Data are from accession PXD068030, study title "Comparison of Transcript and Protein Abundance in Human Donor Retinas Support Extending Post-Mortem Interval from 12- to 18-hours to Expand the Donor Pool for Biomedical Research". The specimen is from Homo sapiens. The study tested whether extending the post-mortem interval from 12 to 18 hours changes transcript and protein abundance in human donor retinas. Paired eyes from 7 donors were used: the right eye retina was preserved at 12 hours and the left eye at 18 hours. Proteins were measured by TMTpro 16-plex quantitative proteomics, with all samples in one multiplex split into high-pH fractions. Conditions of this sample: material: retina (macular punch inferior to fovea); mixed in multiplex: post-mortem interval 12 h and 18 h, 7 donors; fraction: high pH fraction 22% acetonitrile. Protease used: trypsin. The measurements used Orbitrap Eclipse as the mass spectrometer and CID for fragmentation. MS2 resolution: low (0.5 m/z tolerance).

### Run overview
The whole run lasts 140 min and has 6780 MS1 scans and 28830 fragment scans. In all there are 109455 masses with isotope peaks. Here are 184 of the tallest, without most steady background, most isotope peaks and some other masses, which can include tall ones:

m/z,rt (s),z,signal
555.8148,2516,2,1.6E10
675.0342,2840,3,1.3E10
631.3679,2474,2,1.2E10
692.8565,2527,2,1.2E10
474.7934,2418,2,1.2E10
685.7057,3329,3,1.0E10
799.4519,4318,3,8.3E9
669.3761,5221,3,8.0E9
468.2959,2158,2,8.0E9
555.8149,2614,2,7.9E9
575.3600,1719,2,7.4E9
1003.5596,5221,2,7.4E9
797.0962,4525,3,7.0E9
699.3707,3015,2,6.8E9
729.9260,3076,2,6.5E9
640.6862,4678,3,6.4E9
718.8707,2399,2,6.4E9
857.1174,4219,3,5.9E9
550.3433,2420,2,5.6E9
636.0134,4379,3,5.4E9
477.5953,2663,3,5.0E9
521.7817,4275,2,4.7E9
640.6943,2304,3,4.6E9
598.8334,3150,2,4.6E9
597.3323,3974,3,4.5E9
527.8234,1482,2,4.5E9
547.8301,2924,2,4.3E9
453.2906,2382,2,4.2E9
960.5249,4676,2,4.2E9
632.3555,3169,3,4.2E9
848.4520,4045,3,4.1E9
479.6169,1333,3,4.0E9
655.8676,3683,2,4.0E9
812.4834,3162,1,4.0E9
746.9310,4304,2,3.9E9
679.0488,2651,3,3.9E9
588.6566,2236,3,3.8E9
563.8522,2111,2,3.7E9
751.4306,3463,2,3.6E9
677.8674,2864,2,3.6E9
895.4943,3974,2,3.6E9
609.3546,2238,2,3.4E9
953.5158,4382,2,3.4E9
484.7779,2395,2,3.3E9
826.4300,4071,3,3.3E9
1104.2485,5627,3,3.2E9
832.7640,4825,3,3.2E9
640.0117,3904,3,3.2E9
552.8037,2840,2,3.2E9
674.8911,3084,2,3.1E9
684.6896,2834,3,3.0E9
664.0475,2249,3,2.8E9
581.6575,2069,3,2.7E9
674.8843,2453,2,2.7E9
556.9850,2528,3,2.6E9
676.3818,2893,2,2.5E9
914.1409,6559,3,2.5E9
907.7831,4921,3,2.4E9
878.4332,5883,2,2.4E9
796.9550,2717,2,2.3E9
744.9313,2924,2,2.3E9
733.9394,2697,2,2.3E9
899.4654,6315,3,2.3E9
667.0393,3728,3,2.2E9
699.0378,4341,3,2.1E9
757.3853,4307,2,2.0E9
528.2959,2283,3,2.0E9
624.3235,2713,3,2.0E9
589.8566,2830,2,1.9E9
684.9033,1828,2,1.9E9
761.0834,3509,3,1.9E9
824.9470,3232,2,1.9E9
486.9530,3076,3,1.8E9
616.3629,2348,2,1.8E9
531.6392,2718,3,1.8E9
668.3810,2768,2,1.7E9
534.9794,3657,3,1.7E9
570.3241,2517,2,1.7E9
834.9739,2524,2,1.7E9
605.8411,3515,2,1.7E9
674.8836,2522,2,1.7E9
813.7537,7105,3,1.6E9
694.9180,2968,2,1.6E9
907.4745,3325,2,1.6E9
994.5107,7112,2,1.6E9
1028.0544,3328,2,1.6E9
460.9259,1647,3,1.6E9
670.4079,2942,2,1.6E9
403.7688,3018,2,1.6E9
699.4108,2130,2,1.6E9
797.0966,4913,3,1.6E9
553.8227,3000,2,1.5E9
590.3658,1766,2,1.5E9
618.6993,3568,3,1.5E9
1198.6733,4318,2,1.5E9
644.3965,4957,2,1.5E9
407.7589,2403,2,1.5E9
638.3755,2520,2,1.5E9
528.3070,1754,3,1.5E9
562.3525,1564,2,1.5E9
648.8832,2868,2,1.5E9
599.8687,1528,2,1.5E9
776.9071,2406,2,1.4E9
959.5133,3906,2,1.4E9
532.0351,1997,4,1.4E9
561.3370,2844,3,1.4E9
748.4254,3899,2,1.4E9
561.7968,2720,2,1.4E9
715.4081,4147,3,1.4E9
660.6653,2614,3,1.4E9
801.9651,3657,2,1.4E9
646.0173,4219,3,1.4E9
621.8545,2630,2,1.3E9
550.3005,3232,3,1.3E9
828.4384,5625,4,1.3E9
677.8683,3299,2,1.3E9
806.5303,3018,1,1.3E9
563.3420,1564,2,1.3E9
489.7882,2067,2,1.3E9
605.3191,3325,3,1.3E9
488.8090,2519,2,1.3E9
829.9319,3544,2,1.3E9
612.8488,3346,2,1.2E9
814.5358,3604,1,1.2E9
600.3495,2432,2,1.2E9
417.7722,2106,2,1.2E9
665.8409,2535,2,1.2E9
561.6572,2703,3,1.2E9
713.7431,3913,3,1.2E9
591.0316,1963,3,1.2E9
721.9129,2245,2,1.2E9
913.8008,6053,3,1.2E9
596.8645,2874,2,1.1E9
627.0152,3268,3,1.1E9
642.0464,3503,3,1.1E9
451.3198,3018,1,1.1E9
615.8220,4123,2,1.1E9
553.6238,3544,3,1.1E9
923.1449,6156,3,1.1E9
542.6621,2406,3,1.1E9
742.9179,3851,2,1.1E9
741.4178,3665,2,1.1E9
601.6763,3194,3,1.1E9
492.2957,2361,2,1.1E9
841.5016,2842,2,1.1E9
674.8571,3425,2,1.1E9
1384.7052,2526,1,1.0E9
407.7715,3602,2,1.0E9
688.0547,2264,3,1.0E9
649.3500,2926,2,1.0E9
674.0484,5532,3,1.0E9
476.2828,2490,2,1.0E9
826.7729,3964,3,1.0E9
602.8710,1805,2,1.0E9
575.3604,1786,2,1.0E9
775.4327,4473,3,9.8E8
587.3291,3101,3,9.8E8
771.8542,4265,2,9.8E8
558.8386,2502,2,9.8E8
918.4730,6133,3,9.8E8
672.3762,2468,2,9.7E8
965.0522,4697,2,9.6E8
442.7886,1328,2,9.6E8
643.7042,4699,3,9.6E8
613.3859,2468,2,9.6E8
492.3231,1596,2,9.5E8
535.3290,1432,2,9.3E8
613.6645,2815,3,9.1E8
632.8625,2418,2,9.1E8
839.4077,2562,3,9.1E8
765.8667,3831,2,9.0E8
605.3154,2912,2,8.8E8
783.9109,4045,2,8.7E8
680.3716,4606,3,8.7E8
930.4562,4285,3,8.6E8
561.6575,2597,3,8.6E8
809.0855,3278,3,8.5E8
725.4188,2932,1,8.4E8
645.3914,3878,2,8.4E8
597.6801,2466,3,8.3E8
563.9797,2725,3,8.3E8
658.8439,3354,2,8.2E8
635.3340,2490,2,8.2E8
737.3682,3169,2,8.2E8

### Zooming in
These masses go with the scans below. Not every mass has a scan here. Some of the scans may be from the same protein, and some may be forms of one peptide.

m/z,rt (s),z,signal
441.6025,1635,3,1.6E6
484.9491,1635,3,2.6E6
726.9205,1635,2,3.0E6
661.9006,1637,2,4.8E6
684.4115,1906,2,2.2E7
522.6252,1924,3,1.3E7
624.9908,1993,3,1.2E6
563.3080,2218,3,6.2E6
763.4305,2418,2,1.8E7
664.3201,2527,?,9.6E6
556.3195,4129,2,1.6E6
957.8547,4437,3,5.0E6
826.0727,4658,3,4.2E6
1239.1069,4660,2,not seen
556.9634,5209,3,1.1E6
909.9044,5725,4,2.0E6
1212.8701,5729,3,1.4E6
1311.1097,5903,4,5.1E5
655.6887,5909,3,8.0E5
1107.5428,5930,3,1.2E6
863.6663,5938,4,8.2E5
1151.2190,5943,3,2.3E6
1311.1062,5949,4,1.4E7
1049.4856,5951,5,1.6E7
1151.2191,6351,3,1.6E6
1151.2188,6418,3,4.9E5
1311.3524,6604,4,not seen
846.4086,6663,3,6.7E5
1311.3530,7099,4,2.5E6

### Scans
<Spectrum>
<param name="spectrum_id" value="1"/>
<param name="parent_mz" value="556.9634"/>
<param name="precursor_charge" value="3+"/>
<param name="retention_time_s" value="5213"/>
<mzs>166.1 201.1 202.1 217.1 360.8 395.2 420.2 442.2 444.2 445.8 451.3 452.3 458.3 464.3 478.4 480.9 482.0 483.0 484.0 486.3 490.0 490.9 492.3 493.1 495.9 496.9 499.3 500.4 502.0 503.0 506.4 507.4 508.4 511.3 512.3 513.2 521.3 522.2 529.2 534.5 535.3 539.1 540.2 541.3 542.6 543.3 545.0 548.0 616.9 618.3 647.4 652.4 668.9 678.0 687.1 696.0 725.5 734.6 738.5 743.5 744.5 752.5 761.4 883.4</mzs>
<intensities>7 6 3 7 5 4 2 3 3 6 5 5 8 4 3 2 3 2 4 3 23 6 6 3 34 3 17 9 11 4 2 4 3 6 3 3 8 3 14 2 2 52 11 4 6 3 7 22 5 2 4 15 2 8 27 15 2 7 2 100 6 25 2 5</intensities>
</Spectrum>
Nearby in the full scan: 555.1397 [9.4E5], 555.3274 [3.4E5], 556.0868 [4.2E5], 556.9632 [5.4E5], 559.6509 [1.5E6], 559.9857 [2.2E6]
Rank 1: (+304.21)-GQETSTNPIASIF
Match confidence: favoured
Assignments:
| m/z | ion |
|---|---|
| 166.1 | y1 |
| 490.0 | b2 |
| 490.9 | b2 iso1 |
| 647.4 | y6 |
| 652.4 | b10^2+ |
| 687.1 | b11-H2O^2+ |
| 696.0 | b11^2+ |
| 743.5 | b12-H2O^2+ |
| 752.5 | b12^2+ |
| 761.4 | y7 |

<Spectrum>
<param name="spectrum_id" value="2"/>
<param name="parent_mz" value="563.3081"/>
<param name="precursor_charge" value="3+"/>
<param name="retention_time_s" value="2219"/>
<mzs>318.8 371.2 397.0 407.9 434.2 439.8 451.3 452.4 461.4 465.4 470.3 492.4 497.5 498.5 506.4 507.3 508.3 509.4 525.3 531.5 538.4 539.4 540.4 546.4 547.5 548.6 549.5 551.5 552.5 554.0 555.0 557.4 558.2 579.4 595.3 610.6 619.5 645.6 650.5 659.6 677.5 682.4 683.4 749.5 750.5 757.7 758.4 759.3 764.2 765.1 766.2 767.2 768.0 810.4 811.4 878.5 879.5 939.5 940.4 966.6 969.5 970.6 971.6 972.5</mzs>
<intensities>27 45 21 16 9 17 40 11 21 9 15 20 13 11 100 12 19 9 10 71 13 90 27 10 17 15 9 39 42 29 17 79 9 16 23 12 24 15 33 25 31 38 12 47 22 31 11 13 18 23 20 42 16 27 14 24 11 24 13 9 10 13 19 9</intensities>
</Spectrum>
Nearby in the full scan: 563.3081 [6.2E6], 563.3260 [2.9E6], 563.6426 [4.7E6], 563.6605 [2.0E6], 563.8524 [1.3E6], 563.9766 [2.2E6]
Rank 1: (+304.21)-SFPIEQSSHPVR
Match confidence: secure
Assignments:
| m/z | ion |
|---|---|
| 371.2 | y3 |
| 470.3 | y8^2+ |
| 508.3 | y4 |
| 539.4 | b2 |
| 540.4 | b2 iso1 |
| 547.5 | b7^2+ |
| 557.4 | precursor-H2O^3+ |
| 595.3 | y5 |
| 650.5 | b9-H2O^2+ |
| 659.6 | b9^2+ |
| 682.4 | y6 |
| 683.4 | y6 iso1 |
| 749.5 | b4 |
| 750.5 | b4 iso1 |
| 757.7 | b11^2+ |
| 810.4 | y7 |
| 811.4 | y7 iso1 |
| 878.5 | b5 |
| 879.5 | b5 iso1 |
| 939.5 | y8 |
| 940.4 | y8 iso1 |

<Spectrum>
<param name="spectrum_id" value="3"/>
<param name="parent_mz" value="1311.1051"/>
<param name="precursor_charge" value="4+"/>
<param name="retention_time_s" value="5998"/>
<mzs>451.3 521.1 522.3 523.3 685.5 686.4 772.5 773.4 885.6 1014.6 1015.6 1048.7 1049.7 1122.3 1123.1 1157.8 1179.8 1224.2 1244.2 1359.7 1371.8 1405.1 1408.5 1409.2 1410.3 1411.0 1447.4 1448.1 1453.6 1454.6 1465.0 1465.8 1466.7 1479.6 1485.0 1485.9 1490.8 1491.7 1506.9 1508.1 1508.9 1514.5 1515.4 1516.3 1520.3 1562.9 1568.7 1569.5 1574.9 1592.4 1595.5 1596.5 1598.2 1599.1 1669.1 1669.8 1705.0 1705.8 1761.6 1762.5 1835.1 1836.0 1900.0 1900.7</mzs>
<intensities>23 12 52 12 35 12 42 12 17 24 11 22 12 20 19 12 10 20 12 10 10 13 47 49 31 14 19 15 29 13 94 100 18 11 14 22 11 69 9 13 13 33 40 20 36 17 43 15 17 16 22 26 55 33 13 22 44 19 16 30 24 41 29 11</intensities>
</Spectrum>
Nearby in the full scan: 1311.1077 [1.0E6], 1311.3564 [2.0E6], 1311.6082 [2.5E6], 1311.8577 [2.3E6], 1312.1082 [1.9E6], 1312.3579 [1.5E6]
Rank 1: (+304.21)-TC(+57.02)NC(+57.02)ETEDYGEK(+304.21)FDENDVITC(+57.02)FANFESDEVELSYAK(+304.21)
Match confidence: probable
Assignments:
| m/z | ion |
|---|---|
| 451.3 | y1 |
| 522.3 | y2 |
| 523.3 | y2 iso1 |
| 685.5 | y3 |
| 686.4 | y3 iso1 |
| 772.5 | y4 |
| 773.4 | y4 iso1 |
| 885.6 | y5 |
| 1014.6 | y6 |
| 1015.6 | y6 iso1 |
| 1048.7 | b12^2+ |
| 1122.3 | b13^2+ |
| 1157.8 | y17^2+ |
| 1179.8 | b14^2+ |
| 1244.2 | b15^2+ |
| 1408.5 | b18^2+ |
| 1465.0 | b19^2+ |
| 1515.4 | b20^2+ |
| 1595.5 | b21^2+ |
| 1669.1 | b22^2+ |
| 1761.6 | b24^2+ |
| 1835.1 | b25^2+ or y13 |

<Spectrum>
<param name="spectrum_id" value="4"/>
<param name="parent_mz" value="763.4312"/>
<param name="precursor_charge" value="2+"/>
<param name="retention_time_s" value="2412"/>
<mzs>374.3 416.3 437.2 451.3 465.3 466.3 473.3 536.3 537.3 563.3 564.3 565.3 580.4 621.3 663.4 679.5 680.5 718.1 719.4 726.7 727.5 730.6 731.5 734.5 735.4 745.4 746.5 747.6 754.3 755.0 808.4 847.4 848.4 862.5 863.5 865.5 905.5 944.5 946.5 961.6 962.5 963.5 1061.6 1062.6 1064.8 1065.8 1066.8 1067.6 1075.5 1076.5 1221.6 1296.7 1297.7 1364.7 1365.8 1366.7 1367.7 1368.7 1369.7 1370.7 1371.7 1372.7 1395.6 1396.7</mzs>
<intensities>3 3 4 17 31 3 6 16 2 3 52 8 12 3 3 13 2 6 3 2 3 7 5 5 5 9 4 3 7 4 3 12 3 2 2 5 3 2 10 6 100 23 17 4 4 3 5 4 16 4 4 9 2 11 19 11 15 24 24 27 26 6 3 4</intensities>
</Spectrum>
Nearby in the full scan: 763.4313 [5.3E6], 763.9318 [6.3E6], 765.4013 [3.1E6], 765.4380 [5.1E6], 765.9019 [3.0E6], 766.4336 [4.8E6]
Rank 1: (+304.21)-C(+57.02)VPGEVEK(+304.21)
Match confidence: secure
Assignments:
| m/z | ion |
|---|---|
| 437.2 | a1 |
| 451.3 | y1 |
| 465.3 | b1 |
| 466.3 | b1 iso1 |
| 536.3 | a2 |
| 563.3 | y2-NH3 |
| 564.3 | b2 |
| 565.3 | b2 iso1 |
| 580.4 | y2 |
| 679.5 | y3 |
| 680.5 | y3 iso1 |
| 808.4 | y4 |
| 847.4 | b5 |
| 865.5 | y5 |
| 944.5 | y6-H2O |
| 946.5 | b6 |
| 962.5 | y6 |
| 963.5 | y6 iso1 |
| 1061.6 | y7 |
| 1062.6 | y7 iso1 |
| 1075.5 | b7 |
| 1076.5 | b7 iso1 |

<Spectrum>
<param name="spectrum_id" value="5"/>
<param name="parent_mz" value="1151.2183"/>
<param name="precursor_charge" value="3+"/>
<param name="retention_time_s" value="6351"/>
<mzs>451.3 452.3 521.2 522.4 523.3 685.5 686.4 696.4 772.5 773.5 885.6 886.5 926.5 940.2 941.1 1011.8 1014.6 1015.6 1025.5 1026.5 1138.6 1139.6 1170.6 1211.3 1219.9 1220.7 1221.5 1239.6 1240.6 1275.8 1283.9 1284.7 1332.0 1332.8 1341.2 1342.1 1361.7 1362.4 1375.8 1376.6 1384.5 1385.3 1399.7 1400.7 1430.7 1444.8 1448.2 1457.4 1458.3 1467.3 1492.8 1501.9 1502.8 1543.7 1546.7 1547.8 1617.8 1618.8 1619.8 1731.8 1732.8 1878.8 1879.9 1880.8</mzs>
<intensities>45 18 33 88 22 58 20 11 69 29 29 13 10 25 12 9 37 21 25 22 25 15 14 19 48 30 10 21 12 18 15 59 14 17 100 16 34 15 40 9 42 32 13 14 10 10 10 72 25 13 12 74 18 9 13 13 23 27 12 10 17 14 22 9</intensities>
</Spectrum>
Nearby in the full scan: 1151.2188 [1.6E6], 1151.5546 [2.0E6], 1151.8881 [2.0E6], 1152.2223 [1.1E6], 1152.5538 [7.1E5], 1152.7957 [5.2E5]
Against scan 3, this peptide measures about 1789.76 Da lighter. Recurring here: scan 3's y1, y2, y3, y4, y5 and y6.
Rank 1: (+304.21)-FDEN(+0.98)DVITC(+57.02)FANFESDEVELSYAK(+304.21)
Match confidence: probable
Assignments:
| m/z | ion |
|---|---|
| 451.3 | y1 |
| 522.4 | y2 |
| 523.3 | y2 iso1 |
| 685.5 | y3 |
| 686.4 | y3 iso1 |
| 696.4 | b3 |
| 772.5 | y4 |
| 773.5 | y4 iso1 |
| 885.6 | y5 |
| 886.5 | y5 iso1 |
| 926.5 | b5 |
| 940.2 | b13^2+ |
| 1014.6 | y6 |
| 1015.6 | y6 iso1 |
| 1025.5 | b6 |
| 1138.6 | b7 |
| 1139.6 | b7 iso1 |
| 1219.9 | b18^2+ |
| 1239.6 | b8 |
| 1240.6 | b8 iso1 |
| 1384.5 | b21^2+ |
| 1399.7 | b9 |
| 1400.7 | b9 iso1 |
| 1444.8 | y10 |
| 1546.7 | b10 |
| 1547.8 | b10 iso1 |
| 1617.8 | b11 |
| 1618.8 | b11 iso1 |
| 1731.8 | b12 |
| 1878.8 | b13 |

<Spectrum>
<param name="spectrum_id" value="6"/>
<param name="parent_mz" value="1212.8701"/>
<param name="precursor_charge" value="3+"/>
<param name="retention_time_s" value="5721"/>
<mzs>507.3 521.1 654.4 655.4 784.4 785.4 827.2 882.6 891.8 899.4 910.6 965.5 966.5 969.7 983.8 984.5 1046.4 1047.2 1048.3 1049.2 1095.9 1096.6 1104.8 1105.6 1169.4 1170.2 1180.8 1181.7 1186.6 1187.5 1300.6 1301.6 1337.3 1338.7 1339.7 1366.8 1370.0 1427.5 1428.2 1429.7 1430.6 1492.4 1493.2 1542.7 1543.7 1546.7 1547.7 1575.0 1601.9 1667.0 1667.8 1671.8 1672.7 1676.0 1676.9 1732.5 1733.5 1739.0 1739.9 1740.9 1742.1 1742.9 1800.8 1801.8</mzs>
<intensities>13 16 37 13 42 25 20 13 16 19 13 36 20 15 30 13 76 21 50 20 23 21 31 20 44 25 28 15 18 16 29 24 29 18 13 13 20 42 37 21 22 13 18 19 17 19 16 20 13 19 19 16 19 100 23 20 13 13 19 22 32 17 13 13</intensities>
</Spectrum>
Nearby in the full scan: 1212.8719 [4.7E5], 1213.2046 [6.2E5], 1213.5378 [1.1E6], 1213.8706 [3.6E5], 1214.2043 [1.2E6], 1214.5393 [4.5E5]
Rank 1: (+304.21)-MAFPVDMLENC(+57.02)SHEELENSAEDYMSDLR
Match confidence: secure
Assignments:
| m/z | ion |
|---|---|
| 507.3 | b2 |
| 654.4 | b3 |
| 655.4 | b3 iso1 |
| 784.4 | y6 |
| 785.4 | y6 iso1 |
| 899.4 | y7 |
| 965.5 | b6 |
| 966.5 | b6 iso1 |
| 969.7 | y16^2+ |
| 983.8 | b14^2+ |
| 1048.3 | b15^2+ |
| 1096.6 | b7 |
| 1104.8 | b16^2+ |
| 1169.4 | b17^2+ |
| 1186.6 | y10 |
| 1187.5 | y10 iso1 |
| 1300.6 | y11 |
| 1301.6 | y11 iso1 |
| 1338.7 | b9 |
| 1339.7 | b9 iso1 |
| 1370.0 | b21^2+ |
| 1427.5 | b22^2+ |
| 1429.7 | y12 |
| 1430.6 | y12 iso1 |
| 1492.4 | y25^2+ |
| 1542.7 | y13 |
| 1543.7 | y13 iso1 |
| 1671.8 | y14 |
| 1672.7 | y14 iso1 |
| 1800.8 | y15 |
| 1801.8 | y15 iso1 |

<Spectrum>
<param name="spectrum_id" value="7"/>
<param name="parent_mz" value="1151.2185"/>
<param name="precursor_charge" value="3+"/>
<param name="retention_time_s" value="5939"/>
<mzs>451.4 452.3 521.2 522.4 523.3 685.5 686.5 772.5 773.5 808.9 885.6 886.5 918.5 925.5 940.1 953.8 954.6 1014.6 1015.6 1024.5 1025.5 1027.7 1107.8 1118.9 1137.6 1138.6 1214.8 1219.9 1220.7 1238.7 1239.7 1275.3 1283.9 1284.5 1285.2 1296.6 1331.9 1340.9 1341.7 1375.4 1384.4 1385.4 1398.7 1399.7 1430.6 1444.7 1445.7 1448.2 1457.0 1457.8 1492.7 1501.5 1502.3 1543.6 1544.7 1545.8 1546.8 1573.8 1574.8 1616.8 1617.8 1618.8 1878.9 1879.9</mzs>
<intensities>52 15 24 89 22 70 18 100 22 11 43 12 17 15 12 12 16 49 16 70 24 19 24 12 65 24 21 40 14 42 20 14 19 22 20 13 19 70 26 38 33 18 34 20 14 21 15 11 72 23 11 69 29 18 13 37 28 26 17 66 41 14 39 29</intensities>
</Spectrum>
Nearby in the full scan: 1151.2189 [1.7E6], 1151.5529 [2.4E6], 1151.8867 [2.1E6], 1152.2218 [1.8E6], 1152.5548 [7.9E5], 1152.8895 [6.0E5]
The same precursor as scan 5, but 7 min earlier. A modification may sit on another residue here, which would move the fragments between the two sites. The peaks in common include scan 5's b21^2+, y1, y2, y3, y4, y5, y6 and y10.
Rank 1: (+304.21)-FDENDVITC(+57.02)FAN(+0.98)FESDEVELSYAK(+304.21)
Match confidence: probable
Assignments:
| m/z | ion |
|---|---|
| 451.4 | y1 |
| 522.4 | y2 |
| 523.3 | y2 iso1 |
| 685.5 | y3 |
| 686.5 | y3 iso1 |
| 772.5 | y4 |
| 773.5 | y4 iso1 |
| 808.9 | b11^2+ |
| 885.6 | y5 |
| 886.5 | y5 iso1 |
| 918.5 | y13^2+ |
| 925.5 | b5 |
| 940.1 | b13^2+ |
| 953.8 | y14^2+ |
| 1014.6 | y6 |
| 1015.6 | y6 iso1 |
| 1024.5 | b6 |
| 1025.5 | b6 iso1 |
| 1027.7 | y15^2+ |
| 1107.8 | y16^2+ |
| 1137.6 | b7 |
| 1138.6 | b7 iso1 |
| 1214.8 | y18^2+ |
| 1219.9 | b18^2+ |
| 1238.7 | b8 |
| 1239.7 | b8 iso1 |
| 1275.3 | b19-H2O^2+ |
| 1284.5 | b19^2+ |
| 1331.9 | b20-H2O^2+ |
| 1340.9 | b20^2+ |
| 1375.4 | b21-H2O^2+ |
| 1384.4 | b21^2+ |
| 1398.7 | b9 |
| 1399.7 | b9 iso1 |
| 1444.7 | y10 |
| 1445.7 | y10 iso1 |
| 1457.0 | b22-H2O^2+ |
| 1501.5 | b23^2+ |
| 1545.8 | b10 |
| 1546.8 | b10 iso1 |
| 1573.8 | y11 |
| 1574.8 | y11 iso1 |
| 1616.8 | b11 |
| 1617.8 | b11 iso1 |
| 1878.9 | b13 |
| 1879.9 | b13 iso1 |

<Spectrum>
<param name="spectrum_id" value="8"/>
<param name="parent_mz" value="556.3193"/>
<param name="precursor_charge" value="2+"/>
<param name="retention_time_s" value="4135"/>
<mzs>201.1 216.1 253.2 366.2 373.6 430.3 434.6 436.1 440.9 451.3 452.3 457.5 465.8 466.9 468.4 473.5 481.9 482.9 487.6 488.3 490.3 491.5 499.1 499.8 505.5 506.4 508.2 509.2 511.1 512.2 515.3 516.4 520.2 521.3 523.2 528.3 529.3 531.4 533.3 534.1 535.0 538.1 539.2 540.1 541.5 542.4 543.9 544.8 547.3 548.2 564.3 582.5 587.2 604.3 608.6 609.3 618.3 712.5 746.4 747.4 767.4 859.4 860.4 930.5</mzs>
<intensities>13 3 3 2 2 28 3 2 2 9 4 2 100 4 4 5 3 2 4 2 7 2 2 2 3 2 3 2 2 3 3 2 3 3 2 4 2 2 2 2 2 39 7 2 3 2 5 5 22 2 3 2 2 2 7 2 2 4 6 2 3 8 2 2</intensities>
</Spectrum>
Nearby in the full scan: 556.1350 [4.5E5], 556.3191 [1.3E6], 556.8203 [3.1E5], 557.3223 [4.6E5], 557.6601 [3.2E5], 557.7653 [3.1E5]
Rank 1: (+304.21)-ELAGALAY
Match confidence: probable
Assignments:
| m/z | ion |
|---|---|
| 253.2 | y2 |
| 366.2 | y3 |
| 746.4 | b5 |
| 747.4 | b5 iso1 |
| 859.4 | b6 |
| 860.4 | b6 iso1 |

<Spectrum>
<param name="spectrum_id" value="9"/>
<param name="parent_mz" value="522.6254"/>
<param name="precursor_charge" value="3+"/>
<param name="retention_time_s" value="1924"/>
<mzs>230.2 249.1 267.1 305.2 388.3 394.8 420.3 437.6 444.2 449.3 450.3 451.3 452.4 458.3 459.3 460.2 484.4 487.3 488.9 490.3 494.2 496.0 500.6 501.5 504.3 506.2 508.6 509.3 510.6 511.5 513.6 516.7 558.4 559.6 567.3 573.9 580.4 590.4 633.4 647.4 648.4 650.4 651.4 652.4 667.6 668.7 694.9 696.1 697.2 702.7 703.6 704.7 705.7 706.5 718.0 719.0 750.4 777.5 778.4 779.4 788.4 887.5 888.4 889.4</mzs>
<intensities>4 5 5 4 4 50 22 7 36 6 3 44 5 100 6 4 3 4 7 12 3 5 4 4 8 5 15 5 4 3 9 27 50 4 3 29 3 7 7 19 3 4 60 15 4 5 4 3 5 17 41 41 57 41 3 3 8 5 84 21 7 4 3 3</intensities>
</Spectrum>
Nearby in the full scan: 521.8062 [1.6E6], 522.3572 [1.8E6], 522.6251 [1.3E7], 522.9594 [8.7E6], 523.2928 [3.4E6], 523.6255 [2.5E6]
Rank 1: (+304.21)-DVAGMHEAK(+304.21)
Match confidence: secure
Assignments:
| m/z | ion |
|---|---|
| 394.8 | y4^2+ |
| 420.3 | b1 |
| 451.3 | y1 |
| 452.4 | y1 iso1 |
| 458.3 | b6^2+ |
| 488.9 | y6^2+ |
| 504.3 | y2-H2O |
| 516.7 | precursor-H2O^3+ |
| 558.4 | b8^2+ |
| 573.9 | y8^2+ |
| 590.4 | b3 |
| 633.4 | y3-H2O |
| 647.4 | b4 |
| 648.4 | b4 iso1 |
| 651.4 | y3 |
| 652.4 | y3 iso1 |
| 778.4 | b5 |
| 779.4 | b5 iso1 |
| 788.4 | y4 |

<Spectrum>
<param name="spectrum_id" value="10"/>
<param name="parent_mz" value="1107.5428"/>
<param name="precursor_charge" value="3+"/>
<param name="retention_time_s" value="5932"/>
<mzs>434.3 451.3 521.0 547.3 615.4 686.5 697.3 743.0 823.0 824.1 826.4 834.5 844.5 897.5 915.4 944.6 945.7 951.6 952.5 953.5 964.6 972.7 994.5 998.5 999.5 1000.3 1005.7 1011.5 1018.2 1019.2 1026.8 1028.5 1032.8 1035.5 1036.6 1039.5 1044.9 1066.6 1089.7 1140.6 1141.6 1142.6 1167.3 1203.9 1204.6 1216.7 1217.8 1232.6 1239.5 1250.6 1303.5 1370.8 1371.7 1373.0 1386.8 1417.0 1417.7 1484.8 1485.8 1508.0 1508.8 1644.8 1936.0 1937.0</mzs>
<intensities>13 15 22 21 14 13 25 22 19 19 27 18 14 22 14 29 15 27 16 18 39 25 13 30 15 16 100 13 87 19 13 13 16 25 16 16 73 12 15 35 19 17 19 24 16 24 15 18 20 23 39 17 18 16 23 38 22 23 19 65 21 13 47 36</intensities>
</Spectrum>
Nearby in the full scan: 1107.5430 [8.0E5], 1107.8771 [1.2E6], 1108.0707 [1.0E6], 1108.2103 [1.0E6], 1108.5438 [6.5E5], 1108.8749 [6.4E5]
Rank 1: (+304.21)-EIPDPDSAELLC(+57.02)C(+57.02)TFQPVNNNLTVVGN
Match confidence: probable
Assignments:
| m/z | ion |
|---|---|
| 434.3 | b1 |
| 547.3 | b2 |
| 944.6 | y9 |
| 945.7 | y9 iso1 |
| 953.5 | b14^2+ or b6-H2O |
| 1018.2 | b15-H2O^2+ |
| 1140.6 | y11 |
| 1141.6 | y11 iso1 |
| 1250.6 | y12-H2O |
| 1303.5 | b20^2+ |
| 1371.7 | b10 |
| 1417.0 | b22^2+ |
| 1484.8 | b11 |
| 1485.8 | b11 iso1 |
| 1508.0 | b24-H2O^2+ |
| 1644.8 | b12 |

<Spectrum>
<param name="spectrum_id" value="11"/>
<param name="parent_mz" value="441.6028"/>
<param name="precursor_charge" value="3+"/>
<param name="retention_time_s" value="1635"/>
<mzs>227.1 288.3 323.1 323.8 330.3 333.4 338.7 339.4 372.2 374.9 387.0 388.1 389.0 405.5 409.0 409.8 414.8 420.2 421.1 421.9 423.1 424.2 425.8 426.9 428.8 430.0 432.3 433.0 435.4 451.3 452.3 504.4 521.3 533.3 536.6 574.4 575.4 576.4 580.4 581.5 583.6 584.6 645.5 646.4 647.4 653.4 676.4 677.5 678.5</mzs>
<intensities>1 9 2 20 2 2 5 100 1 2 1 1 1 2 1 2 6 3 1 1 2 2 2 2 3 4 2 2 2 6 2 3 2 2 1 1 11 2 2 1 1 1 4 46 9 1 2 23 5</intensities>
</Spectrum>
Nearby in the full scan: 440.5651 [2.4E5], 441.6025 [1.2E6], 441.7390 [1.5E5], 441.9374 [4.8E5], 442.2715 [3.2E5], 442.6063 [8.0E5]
Rank 1: (+304.21)-AQAAPEK(+304.21)
Match confidence: secure
Assignments:
| m/z | ion |
|---|---|
| 288.3 | b3^2+ |
| 323.8 | b4^2+ |
| 339.4 | y3^2+ |
| 374.9 | y4^2+ |
| 451.3 | y1 |
| 452.3 | y1 iso1 |
| 504.4 | b2 |
| 575.4 | b3 |
| 576.4 | b3 iso1 |
| 580.4 | y2 |
| 646.4 | b4 |
| 647.4 | b4 iso1 |
| 677.5 | y3 |
| 678.5 | y3 iso1 |

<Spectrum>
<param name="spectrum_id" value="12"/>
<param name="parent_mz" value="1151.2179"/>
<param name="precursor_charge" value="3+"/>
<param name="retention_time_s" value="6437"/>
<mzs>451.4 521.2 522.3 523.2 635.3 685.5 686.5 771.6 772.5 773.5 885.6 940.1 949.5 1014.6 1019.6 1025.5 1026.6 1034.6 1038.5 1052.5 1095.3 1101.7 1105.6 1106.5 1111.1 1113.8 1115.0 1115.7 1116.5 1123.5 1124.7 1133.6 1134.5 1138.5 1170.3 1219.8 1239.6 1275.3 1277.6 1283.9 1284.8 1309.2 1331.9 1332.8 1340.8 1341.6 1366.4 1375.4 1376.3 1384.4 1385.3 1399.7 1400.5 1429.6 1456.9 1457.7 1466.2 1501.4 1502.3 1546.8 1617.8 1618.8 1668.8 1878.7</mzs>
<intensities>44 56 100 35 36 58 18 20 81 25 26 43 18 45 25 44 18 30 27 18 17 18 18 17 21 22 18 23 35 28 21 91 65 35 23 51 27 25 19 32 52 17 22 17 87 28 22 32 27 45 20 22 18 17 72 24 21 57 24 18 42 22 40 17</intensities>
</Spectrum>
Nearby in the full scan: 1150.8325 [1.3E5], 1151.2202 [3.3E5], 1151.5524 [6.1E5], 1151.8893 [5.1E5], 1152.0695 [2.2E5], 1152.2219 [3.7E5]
Same precursor as scan 5. The peaks in common include scan 5's b18^2+, b21^2+, y1, y2, y3, y4, y5 and y6.
Rank 1: (+304.21)-FDEN(+0.98)DVITC(+57.02)FANFESDEVELSYAK(+304.21)
Match confidence: probable
Assignments:
| m/z | ion |
|---|---|
| 451.4 | y1 |
| 522.3 | y2 |
| 523.2 | y2 iso1 |
| 685.5 | y3 |
| 686.5 | y3 iso1 |
| 772.5 | y4 |
| 773.5 | y4 iso1 |
| 885.6 | y5 |
| 940.1 | b13^2+ |
| 1014.6 | y6 |
| 1025.5 | b6 |
| 1026.6 | b6 iso1 |
| 1105.6 | b16^2+ |
| 1138.5 | b7 |
| 1170.3 | b17^2+ |
| 1219.8 | b18^2+ |
| 1239.6 | b8 |
| 1275.3 | b19-H2O^2+ |
| 1283.9 | b19^2+ |
| 1331.9 | b20-H2O^2+ |
| 1340.8 | b20^2+ |
| 1375.4 | b21-H2O^2+ |
| 1384.4 | b21^2+ |
| 1399.7 | b9 |
| 1400.5 | b9 iso1 |
| 1456.9 | b22-H2O^2+ |
| 1501.4 | b23^2+ |
| 1546.8 | b10 |
| 1617.8 | b11 |
| 1618.8 | b11 iso1 |
| 1878.7 | b13 |

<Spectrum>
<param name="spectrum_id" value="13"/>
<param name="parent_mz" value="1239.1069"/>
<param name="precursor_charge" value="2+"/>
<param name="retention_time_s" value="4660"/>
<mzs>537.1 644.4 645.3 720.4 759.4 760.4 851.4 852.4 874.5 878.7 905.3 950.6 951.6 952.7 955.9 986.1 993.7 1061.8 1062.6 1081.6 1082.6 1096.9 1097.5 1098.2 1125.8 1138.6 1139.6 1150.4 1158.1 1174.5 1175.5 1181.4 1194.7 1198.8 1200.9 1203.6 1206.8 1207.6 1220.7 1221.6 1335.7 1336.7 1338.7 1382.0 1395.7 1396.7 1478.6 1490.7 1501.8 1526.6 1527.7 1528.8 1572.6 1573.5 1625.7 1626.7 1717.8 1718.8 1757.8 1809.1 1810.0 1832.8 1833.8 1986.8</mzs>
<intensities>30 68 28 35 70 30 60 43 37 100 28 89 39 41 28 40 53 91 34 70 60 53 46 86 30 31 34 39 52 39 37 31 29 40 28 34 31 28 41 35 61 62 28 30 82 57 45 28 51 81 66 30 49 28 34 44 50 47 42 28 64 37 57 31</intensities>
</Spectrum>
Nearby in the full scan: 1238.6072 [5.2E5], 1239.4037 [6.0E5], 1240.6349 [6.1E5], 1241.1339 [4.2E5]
Rank 1: (+304.21)-SVTQMVMGSTFEDDQEVIR via the M+1 peak
Match confidence: secure
Assignments:
| m/z | ion |
|---|---|
| 644.4 | y5 |
| 645.3 | y5 iso1 |
| 720.4 | b4 |
| 759.4 | y6 |
| 760.4 | y6 iso1 |
| 851.4 | b5 |
| 874.5 | y7 |
| 950.6 | b6 |
| 951.6 | b6 iso1 |
| 993.7 | y17^2+ |
| 1081.6 | b7 |
| 1082.6 | b7 iso1 |
| 1138.6 | b8 |
| 1150.4 | y9 |
| 1338.7 | y11 |
| 1395.7 | y12 |
| 1396.7 | y12 iso1 |
| 1526.6 | y13 |
| 1527.7 | y13 iso1 |
| 1625.7 | y14 |
| 1717.8 | b13 |
| 1718.8 | b13 iso1 |
| 1832.8 | b14 |

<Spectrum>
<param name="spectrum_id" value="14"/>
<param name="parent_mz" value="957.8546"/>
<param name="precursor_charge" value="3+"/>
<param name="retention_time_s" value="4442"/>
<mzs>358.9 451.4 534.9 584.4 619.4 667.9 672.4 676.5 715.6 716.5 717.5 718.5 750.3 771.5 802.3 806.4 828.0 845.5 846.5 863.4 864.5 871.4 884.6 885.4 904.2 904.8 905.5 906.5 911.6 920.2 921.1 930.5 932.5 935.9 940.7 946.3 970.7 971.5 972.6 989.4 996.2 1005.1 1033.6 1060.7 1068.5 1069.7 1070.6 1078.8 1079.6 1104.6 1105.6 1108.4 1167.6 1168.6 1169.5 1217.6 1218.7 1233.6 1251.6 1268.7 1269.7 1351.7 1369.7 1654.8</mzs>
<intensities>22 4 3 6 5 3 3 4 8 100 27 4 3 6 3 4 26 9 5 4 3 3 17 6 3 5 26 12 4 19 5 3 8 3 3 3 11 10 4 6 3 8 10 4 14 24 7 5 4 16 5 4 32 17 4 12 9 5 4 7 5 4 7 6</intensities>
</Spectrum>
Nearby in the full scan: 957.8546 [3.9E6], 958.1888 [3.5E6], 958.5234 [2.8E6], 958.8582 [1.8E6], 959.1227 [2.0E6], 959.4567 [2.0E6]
Rank 1: (+304.21)-SDIDAVYVTTN(+0.98)GIIATSEPPAK(+304.21)
Match confidence: probable
Assignments:
| m/z | ion |
|---|---|
| 358.9 | y4^2+ |
| 451.4 | y1 |
| 619.4 | y3 |
| 716.5 | y4 |
| 717.5 | y4 iso1 |
| 771.5 | b12^2+ |
| 806.4 | b5 |
| 828.0 | b13^2+ |
| 845.5 | y5 |
| 846.5 | y5 iso1 |
| 884.6 | b14^2+ |
| 905.5 | b6 |
| 906.5 | b6 iso1 |
| 920.2 | b15^2+ |
| 932.5 | y6 |
| 970.7 | b16^2+ |
| 1005.1 | b17-H2O^2+ |
| 1033.6 | y7 |
| 1068.5 | b7 |
| 1104.6 | y8 |
| 1105.6 | y8 iso1 |
| 1167.6 | b8 |
| 1168.6 | b8 iso1 |
| 1217.6 | y9 |
| 1218.7 | y9 iso1 |
| 1268.7 | b9 |
| 1269.7 | b9 iso1 |
| 1351.7 | b10-H2O |
| 1369.7 | b10 |
| 1654.8 | b13 |

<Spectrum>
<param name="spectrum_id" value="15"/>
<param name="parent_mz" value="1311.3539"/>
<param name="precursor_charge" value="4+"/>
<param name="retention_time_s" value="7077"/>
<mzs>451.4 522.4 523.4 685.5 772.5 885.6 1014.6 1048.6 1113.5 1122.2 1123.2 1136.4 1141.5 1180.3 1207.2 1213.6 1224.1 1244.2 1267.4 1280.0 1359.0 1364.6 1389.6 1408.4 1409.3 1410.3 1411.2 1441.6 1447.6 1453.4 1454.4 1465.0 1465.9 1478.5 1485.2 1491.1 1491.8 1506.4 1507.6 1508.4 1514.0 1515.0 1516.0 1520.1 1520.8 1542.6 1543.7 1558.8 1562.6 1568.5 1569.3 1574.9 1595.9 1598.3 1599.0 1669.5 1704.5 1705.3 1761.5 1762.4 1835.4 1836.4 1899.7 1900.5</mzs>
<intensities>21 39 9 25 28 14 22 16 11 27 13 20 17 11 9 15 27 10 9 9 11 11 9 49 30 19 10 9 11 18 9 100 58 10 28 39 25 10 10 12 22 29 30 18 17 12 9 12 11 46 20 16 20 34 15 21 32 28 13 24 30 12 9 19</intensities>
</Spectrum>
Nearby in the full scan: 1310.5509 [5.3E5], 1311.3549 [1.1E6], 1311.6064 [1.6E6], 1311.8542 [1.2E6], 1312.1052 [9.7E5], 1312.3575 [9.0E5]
Against scan 3, this peptide measures about 1.00 Da heavier. Shared peaks include that scan's b21^2+, b22^2+, y1, y2, y3, y4, y5 and y6.
Rank 1: (+304.21)-TC(+57.02)N(+0.98)C(+57.02)ETEDYGEK(+304.21)FDENDVITC(+57.02)FANFESDEVELSYAK(+304.21)
Match confidence: uncertain
Lower-ranked matches: (+304.21)-TC(+57.02)NC(+57.02)ETEDYGEK(+304.21)FDEN(+0.98)DVITC(+57.02)FANFESDEVELSYAK(+304.21) - outside chance; (+304.21)-TC(+57.02)NC(+57.02)ETEDYGEK(+304.21)FDENDVITC(+57.02)FANFESDEVELSYAK(+304.21) via the M+1 peak - outside chance
Assignments (best match):
| m/z | ion |
|---|---|
| 451.4 | y1 |
| 522.4 | y2 |
| 523.4 | y2 iso1 |
| 685.5 | y3 |
| 772.5 | y4 |
| 885.6 | y5 |
| 1014.6 | y6 |
| 1180.3 | b14^2+ |
| 1359.0 | b17^2+ |
| 1408.4 | b18^2+ |
| 1465.0 | b19^2+ |
| 1478.5 | b9 |
| 1516.0 | b20^2+ |
| 1595.9 | b21^2+ |
| 1669.5 | b22^2+ |
| 1704.5 | b23^2+ |
| 1835.4 | b25^2+ |

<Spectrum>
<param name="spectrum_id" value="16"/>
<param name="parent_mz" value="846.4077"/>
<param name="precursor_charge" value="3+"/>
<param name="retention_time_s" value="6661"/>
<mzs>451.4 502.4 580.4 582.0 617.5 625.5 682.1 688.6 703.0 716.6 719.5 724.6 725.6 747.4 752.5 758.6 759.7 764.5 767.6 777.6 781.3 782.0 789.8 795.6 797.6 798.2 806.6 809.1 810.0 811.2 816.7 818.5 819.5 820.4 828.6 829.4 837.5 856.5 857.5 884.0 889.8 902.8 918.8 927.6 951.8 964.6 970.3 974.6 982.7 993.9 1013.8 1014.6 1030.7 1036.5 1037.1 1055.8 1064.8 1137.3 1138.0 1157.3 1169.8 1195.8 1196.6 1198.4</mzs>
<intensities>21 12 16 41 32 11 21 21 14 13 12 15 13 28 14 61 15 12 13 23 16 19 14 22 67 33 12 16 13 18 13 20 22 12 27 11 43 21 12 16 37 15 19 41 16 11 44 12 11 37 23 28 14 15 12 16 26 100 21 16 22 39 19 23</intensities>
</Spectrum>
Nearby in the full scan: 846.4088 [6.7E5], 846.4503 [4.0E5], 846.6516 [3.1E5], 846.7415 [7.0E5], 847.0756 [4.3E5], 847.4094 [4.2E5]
Rank 1: (+304.21)-GNFTLPEVAEC(+57.02)FDEITYVE
Match confidence: uncertain
Assignments:
| m/z | ion |
|---|---|
| 582.0 | b8^2+ |
| 617.5 | b9^2+ |
| 682.1 | b10^2+ |
| 819.5 | b5-H2O |
| 820.4 | b5-H2O iso1 |
| 837.5 | b5 |
| 1064.8 | b16^2+ |
| 1137.3 | b17-H2O^2+ |
| 1195.8 | b18^2+ |

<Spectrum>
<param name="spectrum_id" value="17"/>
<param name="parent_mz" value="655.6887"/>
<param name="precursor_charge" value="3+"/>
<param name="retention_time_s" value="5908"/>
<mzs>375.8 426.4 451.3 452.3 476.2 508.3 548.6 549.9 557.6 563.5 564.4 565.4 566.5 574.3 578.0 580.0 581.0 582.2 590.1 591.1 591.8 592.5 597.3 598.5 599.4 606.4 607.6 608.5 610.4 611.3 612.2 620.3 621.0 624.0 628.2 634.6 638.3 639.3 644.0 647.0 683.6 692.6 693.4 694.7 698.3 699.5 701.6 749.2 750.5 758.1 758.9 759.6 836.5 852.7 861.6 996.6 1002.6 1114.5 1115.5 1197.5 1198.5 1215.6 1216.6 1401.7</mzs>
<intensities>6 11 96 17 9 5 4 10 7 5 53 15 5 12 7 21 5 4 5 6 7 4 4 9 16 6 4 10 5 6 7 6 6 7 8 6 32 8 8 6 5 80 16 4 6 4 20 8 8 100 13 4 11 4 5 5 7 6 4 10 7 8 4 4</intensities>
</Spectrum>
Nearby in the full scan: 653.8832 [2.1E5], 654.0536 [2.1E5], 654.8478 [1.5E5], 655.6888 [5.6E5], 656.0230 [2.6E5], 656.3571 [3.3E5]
Rank 1: NETVDVEDIVTWLK(+304.21)
Match confidence: secure
Assignments:
| m/z | ion |
|---|---|
| 375.8 | y3^2+ |
| 426.4 | y4^2+ or b4-H2O |
| 451.3 | y1 |
| 452.3 | y1 iso1 |
| 476.2 | y5^2+ |
| 508.3 | b9^2+ |
| 564.4 | y2 |
| 565.4 | y2 iso1 |
| 590.1 | y7^2+ |
| 599.4 | b11-H2O^2+ |
| 608.5 | b11^2+ |
| 692.6 | b12-H2O^2+ |
| 701.6 | b12^2+ |
| 750.5 | y3 |
| 758.1 | b13^2+ |
| 861.6 | y12^2+ |
| 1114.5 | b10 |
| 1115.5 | b10 iso1 |
| 1197.5 | b11-H2O |
| 1198.5 | b11-H2O iso1 |
| 1215.6 | b11 |
| 1216.6 | b11 iso1 |
| 1401.7 | b12 |

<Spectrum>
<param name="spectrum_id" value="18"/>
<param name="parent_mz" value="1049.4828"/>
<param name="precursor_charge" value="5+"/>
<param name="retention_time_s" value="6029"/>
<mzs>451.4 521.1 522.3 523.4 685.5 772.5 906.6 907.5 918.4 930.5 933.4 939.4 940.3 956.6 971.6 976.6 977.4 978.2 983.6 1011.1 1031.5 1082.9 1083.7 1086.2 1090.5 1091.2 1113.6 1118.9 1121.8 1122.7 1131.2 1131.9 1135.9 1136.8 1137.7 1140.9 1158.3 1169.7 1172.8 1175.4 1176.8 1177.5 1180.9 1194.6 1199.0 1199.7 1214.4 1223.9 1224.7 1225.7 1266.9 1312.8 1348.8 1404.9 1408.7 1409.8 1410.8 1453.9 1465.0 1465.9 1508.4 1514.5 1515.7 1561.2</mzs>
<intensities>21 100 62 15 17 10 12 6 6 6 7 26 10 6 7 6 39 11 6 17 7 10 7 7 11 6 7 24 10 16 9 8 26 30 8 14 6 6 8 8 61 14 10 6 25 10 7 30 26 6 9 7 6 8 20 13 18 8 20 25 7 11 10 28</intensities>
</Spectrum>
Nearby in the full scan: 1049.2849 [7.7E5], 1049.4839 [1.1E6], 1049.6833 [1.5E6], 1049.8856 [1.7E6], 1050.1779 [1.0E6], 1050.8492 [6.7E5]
Rank 1: (+304.21)-TC(+57.02)NC(+57.02)ETEDYGEK(+304.21)FDEN(+0.98)DVITC(+57.02)FANFESDEVELSYAK(+304.21) via the M+1 peak
Match confidence: favoured
Lower-ranked matches: (+304.21)-TC(+57.02)NC(+57.02)ETEDYGEK(+304.21)FDENDVITC(+57.02)FAN(+0.98)FESDEVELSYAK(+304.21) via the M+1 peak - outside chance
Assignments (best match):
| m/z | ion |
|---|---|
| 451.4 | y1 |
| 685.5 | y3 |
| 772.5 | y4 |
| 1113.6 | y7 |
| 1199.7 | b7 |
| 1214.4 | y18^2+ |
| 1348.8 | y29^3+ |
| 1408.7 | b18^2+ |
| 1465.0 | b19^2+ |

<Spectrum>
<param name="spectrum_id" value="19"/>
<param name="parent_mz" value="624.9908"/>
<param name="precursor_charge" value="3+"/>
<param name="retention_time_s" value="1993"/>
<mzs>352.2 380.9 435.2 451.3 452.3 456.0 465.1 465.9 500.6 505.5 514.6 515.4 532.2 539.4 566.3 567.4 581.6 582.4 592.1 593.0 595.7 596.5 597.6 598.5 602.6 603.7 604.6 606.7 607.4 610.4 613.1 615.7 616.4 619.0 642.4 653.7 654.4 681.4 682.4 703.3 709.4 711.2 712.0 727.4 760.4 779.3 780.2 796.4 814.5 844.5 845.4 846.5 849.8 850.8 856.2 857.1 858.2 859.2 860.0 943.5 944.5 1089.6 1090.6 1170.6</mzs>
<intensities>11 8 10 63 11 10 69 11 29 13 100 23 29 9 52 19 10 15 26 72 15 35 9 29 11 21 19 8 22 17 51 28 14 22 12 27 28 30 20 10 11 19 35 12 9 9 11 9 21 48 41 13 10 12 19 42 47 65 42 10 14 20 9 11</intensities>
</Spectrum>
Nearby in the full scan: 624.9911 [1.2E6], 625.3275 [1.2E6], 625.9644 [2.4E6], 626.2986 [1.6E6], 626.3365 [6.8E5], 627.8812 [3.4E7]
Rank 1: (+304.21)-DAFASTSEGHDK(+304.21)
Match confidence: secure
Assignments:
| m/z | ion |
|---|---|
| 352.2 | y3^2+ |
| 380.9 | y4^2+ |
| 451.3 | y1 |
| 452.3 | y1 iso1 |
| 539.4 | y7^2+ |
| 566.3 | y2 |
| 567.4 | y2 iso1 |
| 610.4 | a3 |
| 654.4 | b10^2+ |
| 703.3 | y3 |
| 709.4 | b4 |
| 712.0 | b11^2+ |
| 727.4 | y11^2+ |
| 760.4 | y4 |
| 796.4 | b5 |
| 1170.6 | b9 |

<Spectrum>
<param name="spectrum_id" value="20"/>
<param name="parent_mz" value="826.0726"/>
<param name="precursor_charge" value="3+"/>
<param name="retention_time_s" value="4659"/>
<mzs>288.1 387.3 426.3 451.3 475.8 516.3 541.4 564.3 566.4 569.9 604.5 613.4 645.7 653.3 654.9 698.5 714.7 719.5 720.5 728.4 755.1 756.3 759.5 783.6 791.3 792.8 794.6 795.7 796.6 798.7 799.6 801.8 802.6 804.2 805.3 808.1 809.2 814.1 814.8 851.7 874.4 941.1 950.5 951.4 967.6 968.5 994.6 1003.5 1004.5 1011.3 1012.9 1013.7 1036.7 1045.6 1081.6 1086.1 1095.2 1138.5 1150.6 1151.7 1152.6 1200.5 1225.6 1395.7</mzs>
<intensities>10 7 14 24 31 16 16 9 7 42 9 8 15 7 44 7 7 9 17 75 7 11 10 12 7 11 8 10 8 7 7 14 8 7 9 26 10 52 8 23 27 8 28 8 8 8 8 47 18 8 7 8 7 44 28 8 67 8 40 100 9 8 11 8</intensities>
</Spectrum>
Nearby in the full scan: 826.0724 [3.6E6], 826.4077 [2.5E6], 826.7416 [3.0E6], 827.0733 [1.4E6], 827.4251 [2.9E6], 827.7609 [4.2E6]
Rank 1: (+304.21)-SVTQMVMGSTFEDDQEVIR
Match confidence: secure
Assignments:
| m/z | ion |
|---|---|
| 288.1 | y2 |
| 387.3 | y3 |
| 426.3 | b5^2+ |
| 475.8 | b6^2+ |
| 516.3 | y4 |
| 541.4 | b7^2+ |
| 564.3 | a3 |
| 569.9 | b8^2+ |
| 604.5 | b9-H2O^2+ |
| 613.4 | b9^2+ |
| 654.9 | b10-H2O^2+ |
| 698.5 | y12^2+ |
| 720.5 | b4 |
| 728.4 | b11-H2O^2+ |
| 759.5 | y6 |
| 801.8 | b12^2+ |
| 874.4 | y7 |
| 950.5 | b6 |
| 951.4 | b6 iso1 |
| 1003.5 | y8 |
| 1004.5 | y8 iso1 |
| 1036.7 | b16-H2O^2+ |
| 1045.6 | b16^2+ |
| 1081.6 | b7 |
| 1086.1 | b17-H2O^2+ |
| 1095.2 | b17^2+ |
| 1138.5 | b8 |
| 1150.6 | y9 |
| 1151.7 | b18^2+ |
| 1225.6 | b9 |
| 1395.7 | y12 |

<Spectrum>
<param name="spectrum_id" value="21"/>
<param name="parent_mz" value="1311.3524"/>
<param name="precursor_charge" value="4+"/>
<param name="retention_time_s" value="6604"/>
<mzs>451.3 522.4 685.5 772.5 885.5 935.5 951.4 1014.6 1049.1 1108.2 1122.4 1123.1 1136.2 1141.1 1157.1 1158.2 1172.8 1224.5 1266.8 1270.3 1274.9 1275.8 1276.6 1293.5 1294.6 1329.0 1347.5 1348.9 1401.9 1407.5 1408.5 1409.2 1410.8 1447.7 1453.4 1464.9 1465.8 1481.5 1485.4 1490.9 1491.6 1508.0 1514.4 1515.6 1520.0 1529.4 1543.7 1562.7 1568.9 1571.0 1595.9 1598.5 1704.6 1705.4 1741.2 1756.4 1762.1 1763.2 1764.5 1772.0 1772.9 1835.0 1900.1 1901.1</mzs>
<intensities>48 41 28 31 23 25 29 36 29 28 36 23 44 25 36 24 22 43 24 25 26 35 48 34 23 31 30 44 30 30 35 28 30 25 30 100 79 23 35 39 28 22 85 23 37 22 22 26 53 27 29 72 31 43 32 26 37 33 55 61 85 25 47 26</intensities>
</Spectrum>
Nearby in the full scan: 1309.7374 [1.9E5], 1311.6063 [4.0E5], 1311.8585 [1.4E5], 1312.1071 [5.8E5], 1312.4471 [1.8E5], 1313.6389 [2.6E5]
Compared with scan 3, this peptide measures about 0.99 Da heavier. The peaks in common include that scan's b21^2+, b24^2+, y1, y2, y3, y4, y5 and y6.
Rank 1: (+304.21)-TC(+57.02)N(+0.98)C(+57.02)ETEDYGEK(+304.21)FDENDVITC(+57.02)FANFESDEVELSYAK(+304.21)
Match confidence: uncertain
Lower-ranked matches: (+304.21)-TC(+57.02)NC(+57.02)ETEDYGEK(+304.21)FDEN(+0.98)DVITC(+57.02)FANFESDEVELSYAK(+304.21) - outside chance
Assignments (best match):
| m/z | ion |
|---|---|
| 451.3 | y1 |
| 522.4 | y2 |
| 685.5 | y3 |
| 772.5 | y4 |
| 885.5 | y5 |
| 1014.6 | y6 |
| 1049.1 | b12^2+ |
| 1122.4 | b13^2+ |
| 1408.5 | b18^2+ |
| 1595.9 | b21^2+ |
| 1704.6 | b23^2+ |
| 1762.1 | b24^2+ |
| 1835.0 | y13 |
| 1900.1 | b26^2+ |

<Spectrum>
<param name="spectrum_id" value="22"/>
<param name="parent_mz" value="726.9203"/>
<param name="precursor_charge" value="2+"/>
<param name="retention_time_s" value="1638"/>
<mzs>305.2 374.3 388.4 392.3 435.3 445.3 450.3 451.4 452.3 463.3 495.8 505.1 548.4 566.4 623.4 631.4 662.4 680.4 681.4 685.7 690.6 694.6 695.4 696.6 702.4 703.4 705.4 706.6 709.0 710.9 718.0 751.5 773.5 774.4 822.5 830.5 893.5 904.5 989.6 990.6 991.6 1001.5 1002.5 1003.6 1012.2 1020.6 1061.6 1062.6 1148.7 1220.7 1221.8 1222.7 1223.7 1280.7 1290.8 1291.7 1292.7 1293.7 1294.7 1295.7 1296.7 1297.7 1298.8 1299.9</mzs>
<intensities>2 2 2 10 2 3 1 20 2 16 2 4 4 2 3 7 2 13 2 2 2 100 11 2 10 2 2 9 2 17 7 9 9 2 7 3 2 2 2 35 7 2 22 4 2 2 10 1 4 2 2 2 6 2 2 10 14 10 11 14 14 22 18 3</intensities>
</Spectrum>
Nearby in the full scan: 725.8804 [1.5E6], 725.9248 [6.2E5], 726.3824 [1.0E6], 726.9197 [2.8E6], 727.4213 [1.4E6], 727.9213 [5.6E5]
Rank 1: (+304.21)-SAPAAAGGDK(+304.21)
Match confidence: secure
Assignments:
| m/z | ion |
|---|---|
| 392.3 | b1 |
| 435.3 | a2 |
| 445.3 | b2-H2O |
| 451.4 | y1 |
| 452.3 | y1 iso1 |
| 463.3 | b2 |
| 548.4 | y2-H2O |
| 566.4 | y2 |
| 623.4 | y3 |
| 631.4 | b4 |
| 662.4 | y4-H2O |
| 680.4 | y4 |
| 681.4 | y4 iso1 |
| 702.4 | b5 |
| 703.4 | b5 iso1 |
| 718.0 | precursor-H2O^2+ |
| 751.5 | y5 |
| 773.5 | b6 |
| 774.4 | b6 iso1 |
| 822.5 | y6 |
| 830.5 | b7 |
| 990.6 | y8 |
| 991.6 | y8 iso1 |
| 1002.5 | b9 |
| 1003.6 | b9 iso1 |
| 1061.6 | y9 |
| 1062.6 | y9 iso1 |

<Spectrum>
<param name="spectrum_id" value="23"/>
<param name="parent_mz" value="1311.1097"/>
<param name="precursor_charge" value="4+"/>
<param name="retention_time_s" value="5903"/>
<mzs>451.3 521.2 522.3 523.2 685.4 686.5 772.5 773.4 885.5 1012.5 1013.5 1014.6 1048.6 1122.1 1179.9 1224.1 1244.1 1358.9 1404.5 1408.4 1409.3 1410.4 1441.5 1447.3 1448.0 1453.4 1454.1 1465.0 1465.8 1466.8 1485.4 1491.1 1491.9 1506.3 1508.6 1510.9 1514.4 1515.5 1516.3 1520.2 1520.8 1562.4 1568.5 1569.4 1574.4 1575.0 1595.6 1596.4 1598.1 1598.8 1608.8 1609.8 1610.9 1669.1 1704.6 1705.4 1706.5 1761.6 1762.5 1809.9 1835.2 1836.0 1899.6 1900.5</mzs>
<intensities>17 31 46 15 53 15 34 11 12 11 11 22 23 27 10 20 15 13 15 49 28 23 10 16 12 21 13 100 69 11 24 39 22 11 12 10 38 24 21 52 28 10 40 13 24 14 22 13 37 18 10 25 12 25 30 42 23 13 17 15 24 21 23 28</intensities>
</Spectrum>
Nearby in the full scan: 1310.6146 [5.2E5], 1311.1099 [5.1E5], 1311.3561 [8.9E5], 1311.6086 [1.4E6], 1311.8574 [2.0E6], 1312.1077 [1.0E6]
The same precursor as scan 3, but 2 min earlier. The peaks in common include scan 3's b22^2+, b24^2+, y1, y2, y3, y4, y5 and y6.
Rank 1: (+304.21)-TC(+57.02)NC(+57.02)ETEDYGEK(+304.21)FDENDVITC(+57.02)FANFESDEVELSYAK(+304.21)
Match confidence: secure
Assignments:
| m/z | ion |
|---|---|
| 451.3 | y1 |
| 522.3 | y2 |
| 523.2 | y2 iso1 |
| 685.4 | y3 |
| 686.5 | y3 iso1 |
| 772.5 | y4 |
| 773.4 | y4 iso1 |
| 885.5 | y5 |
| 1014.6 | y6 |
| 1048.6 | b12^2+ |
| 1122.1 | b13^2+ |
| 1179.9 | b14^2+ |
| 1244.1 | b15^2+ |
| 1358.9 | b17^2+ |
| 1408.4 | b18^2+ |
| 1465.0 | b19^2+ |
| 1506.3 | b20-H2O^2+ |
| 1595.6 | b21^2+ |
| 1669.1 | b22^2+ |
| 1704.6 | b23^2+ |
| 1761.6 | b24^2+ |
| 1835.2 | b25^2+ or y13 |
| 1899.6 | b26^2+ |

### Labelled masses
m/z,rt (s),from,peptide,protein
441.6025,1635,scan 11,(+304.21)-AQAAPEK(+304.21),PPP1R9B
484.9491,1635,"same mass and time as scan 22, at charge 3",(+304.21)-SAPAAAGGDK(+304.21),PPP1R9B
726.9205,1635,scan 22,(+304.21)-SAPAAAGGDK(+304.21),PPP1R9B
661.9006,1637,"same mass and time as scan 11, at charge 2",(+304.21)-AQAAPEK(+304.21),PPP1R9B
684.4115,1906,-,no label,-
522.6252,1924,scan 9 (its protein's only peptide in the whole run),(+304.21)-DVAGMHEAK(+304.21),SPG7 (rests on one peptide)
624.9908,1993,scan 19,(+304.21)-DAFASTSEGHDK(+304.21),FAM169A
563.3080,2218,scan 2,(+304.21)-SFPIEQSSHPVR,WDR13
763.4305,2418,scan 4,(+304.21)-C(+57.02)VPGEVEK(+304.21),NID1
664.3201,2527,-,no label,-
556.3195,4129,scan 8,(+304.21)-ELAGALAY,HLTF
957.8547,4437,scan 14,(+304.21)-SDIDAVYVTTN(+0.98)GIIATSEPPAK(+304.21),NID1
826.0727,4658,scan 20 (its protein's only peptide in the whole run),(+304.21)-SVTQMVMGSTFEDDQEVIR,CYP20A1 (rests on one peptide)
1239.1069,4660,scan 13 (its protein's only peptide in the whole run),(+304.21)-SVTQMVMGSTFEDDQEVIR via the M+1 peak,CYP20A1 (rests on one peptide)
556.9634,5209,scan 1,(+304.21)-GQETSTNPIASIF (uncertain),"IDH1, if the peptide is right"
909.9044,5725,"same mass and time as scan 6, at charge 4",(+304.21)-MAFPVDMLENC(+57.02)SHEELENSAEDYMSDLR,FAM169A
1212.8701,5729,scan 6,(+304.21)-MAFPVDMLENC(+57.02)SHEELENSAEDYMSDLR,FAM169A
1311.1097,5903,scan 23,(+304.21)-TC(+57.02)NC(+57.02)ETEDYGEK(+304.21)FDENDVITC(+57.02)FANFESDEVELSYAK(+304.21),HNRNPU
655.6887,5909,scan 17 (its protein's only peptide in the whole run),NETVDVEDIVTWLK(+304.21),ZCCHC3 (rests on one peptide)
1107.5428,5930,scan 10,(+304.21)-EIPDPDSAELLC(+57.02)C(+57.02)TFQPVNNNLTVVGN,WDR13
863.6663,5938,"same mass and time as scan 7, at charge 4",(+304.21)-FDENDVITC(+57.02)FAN(+0.98)FESDEVELSYAK(+304.21),HNRNPU
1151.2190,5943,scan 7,(+304.21)-FDENDVITC(+57.02)FAN(+0.98)FESDEVELSYAK(+304.21),HNRNPU
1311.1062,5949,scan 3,(+304.21)-TC(+57.02)NC(+57.02)ETEDYGEK(+304.21)FDENDVITC(+57.02)FANFESDEVELSYAK(+304.21),HNRNPU
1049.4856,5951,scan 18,(+304.21)-TC(+57.02)NC(+57.02)ETEDYGEK(+304.21)FDEN(+0.98)DVITC(+57.02)FANFESDEVELSYAK(+304.21) via the M+1 peak (uncertain),HNRNPU
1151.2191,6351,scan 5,(+304.21)-FDEN(+0.98)DVITC(+57.02)FANFESDEVELSYAK(+304.21),HNRNPU
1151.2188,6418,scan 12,(+304.21)-FDEN(+0.98)DVITC(+57.02)FANFESDEVELSYAK(+304.21),HNRNPU
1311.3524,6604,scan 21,(+304.21)-TC(+57.02)N(+0.98)C(+57.02)ETEDYGEK(+304.21)FDENDVITC(+57.02)FANFESDEVELSYAK(+304.21) (uncertain),"HNRNPU, if the peptide is right"
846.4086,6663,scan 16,(+304.21)-GNFTLPEVAEC(+57.02)FDEITYVE (uncertain),"HNRNPU, if the peptide is right"
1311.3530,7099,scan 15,(+304.21)-TC(+57.02)N(+0.98)C(+57.02)ETEDYGEK(+304.21)FDENDVITC(+57.02)FANFESDEVELSYAK(+304.21) (modification uncertain),HNRNPU

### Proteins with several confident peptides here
- Scans 2 and 10: 2 peptides of WD repeat-containing protein 13 (WDR13, Q9H1Z4). These scans cover residues 254-280 and 398-409 of its 485 residues.
- Scans 3, 5, 7, 12, 15, 18 and 23: 2 peptides of Heterogeneous nuclear ribonucleoprotein U (HNRNPU, Q00839). These scans cover residues 388-423 of its 825 residues. Scans 16 and 21 may belong here too.
- Scans 4 and 14: 2 peptides of Nidogen-1 (NID1, P14543). These scans cover residues 69-90 and 839-846 of its 1247 residues.
- Scans 6 and 19: 2 peptides of Soluble lamin-associated protein of 75 kDa (FAM169A, Q9Y6X4). These scans cover residues 1-28 and 310-321 of its 670 residues.
- Scans 11 and 22: 2 peptides of Neurabin-2 (PPP1R9B, Q96SB3). These scans cover residues 154-163 and 348-354 of its 817 residues.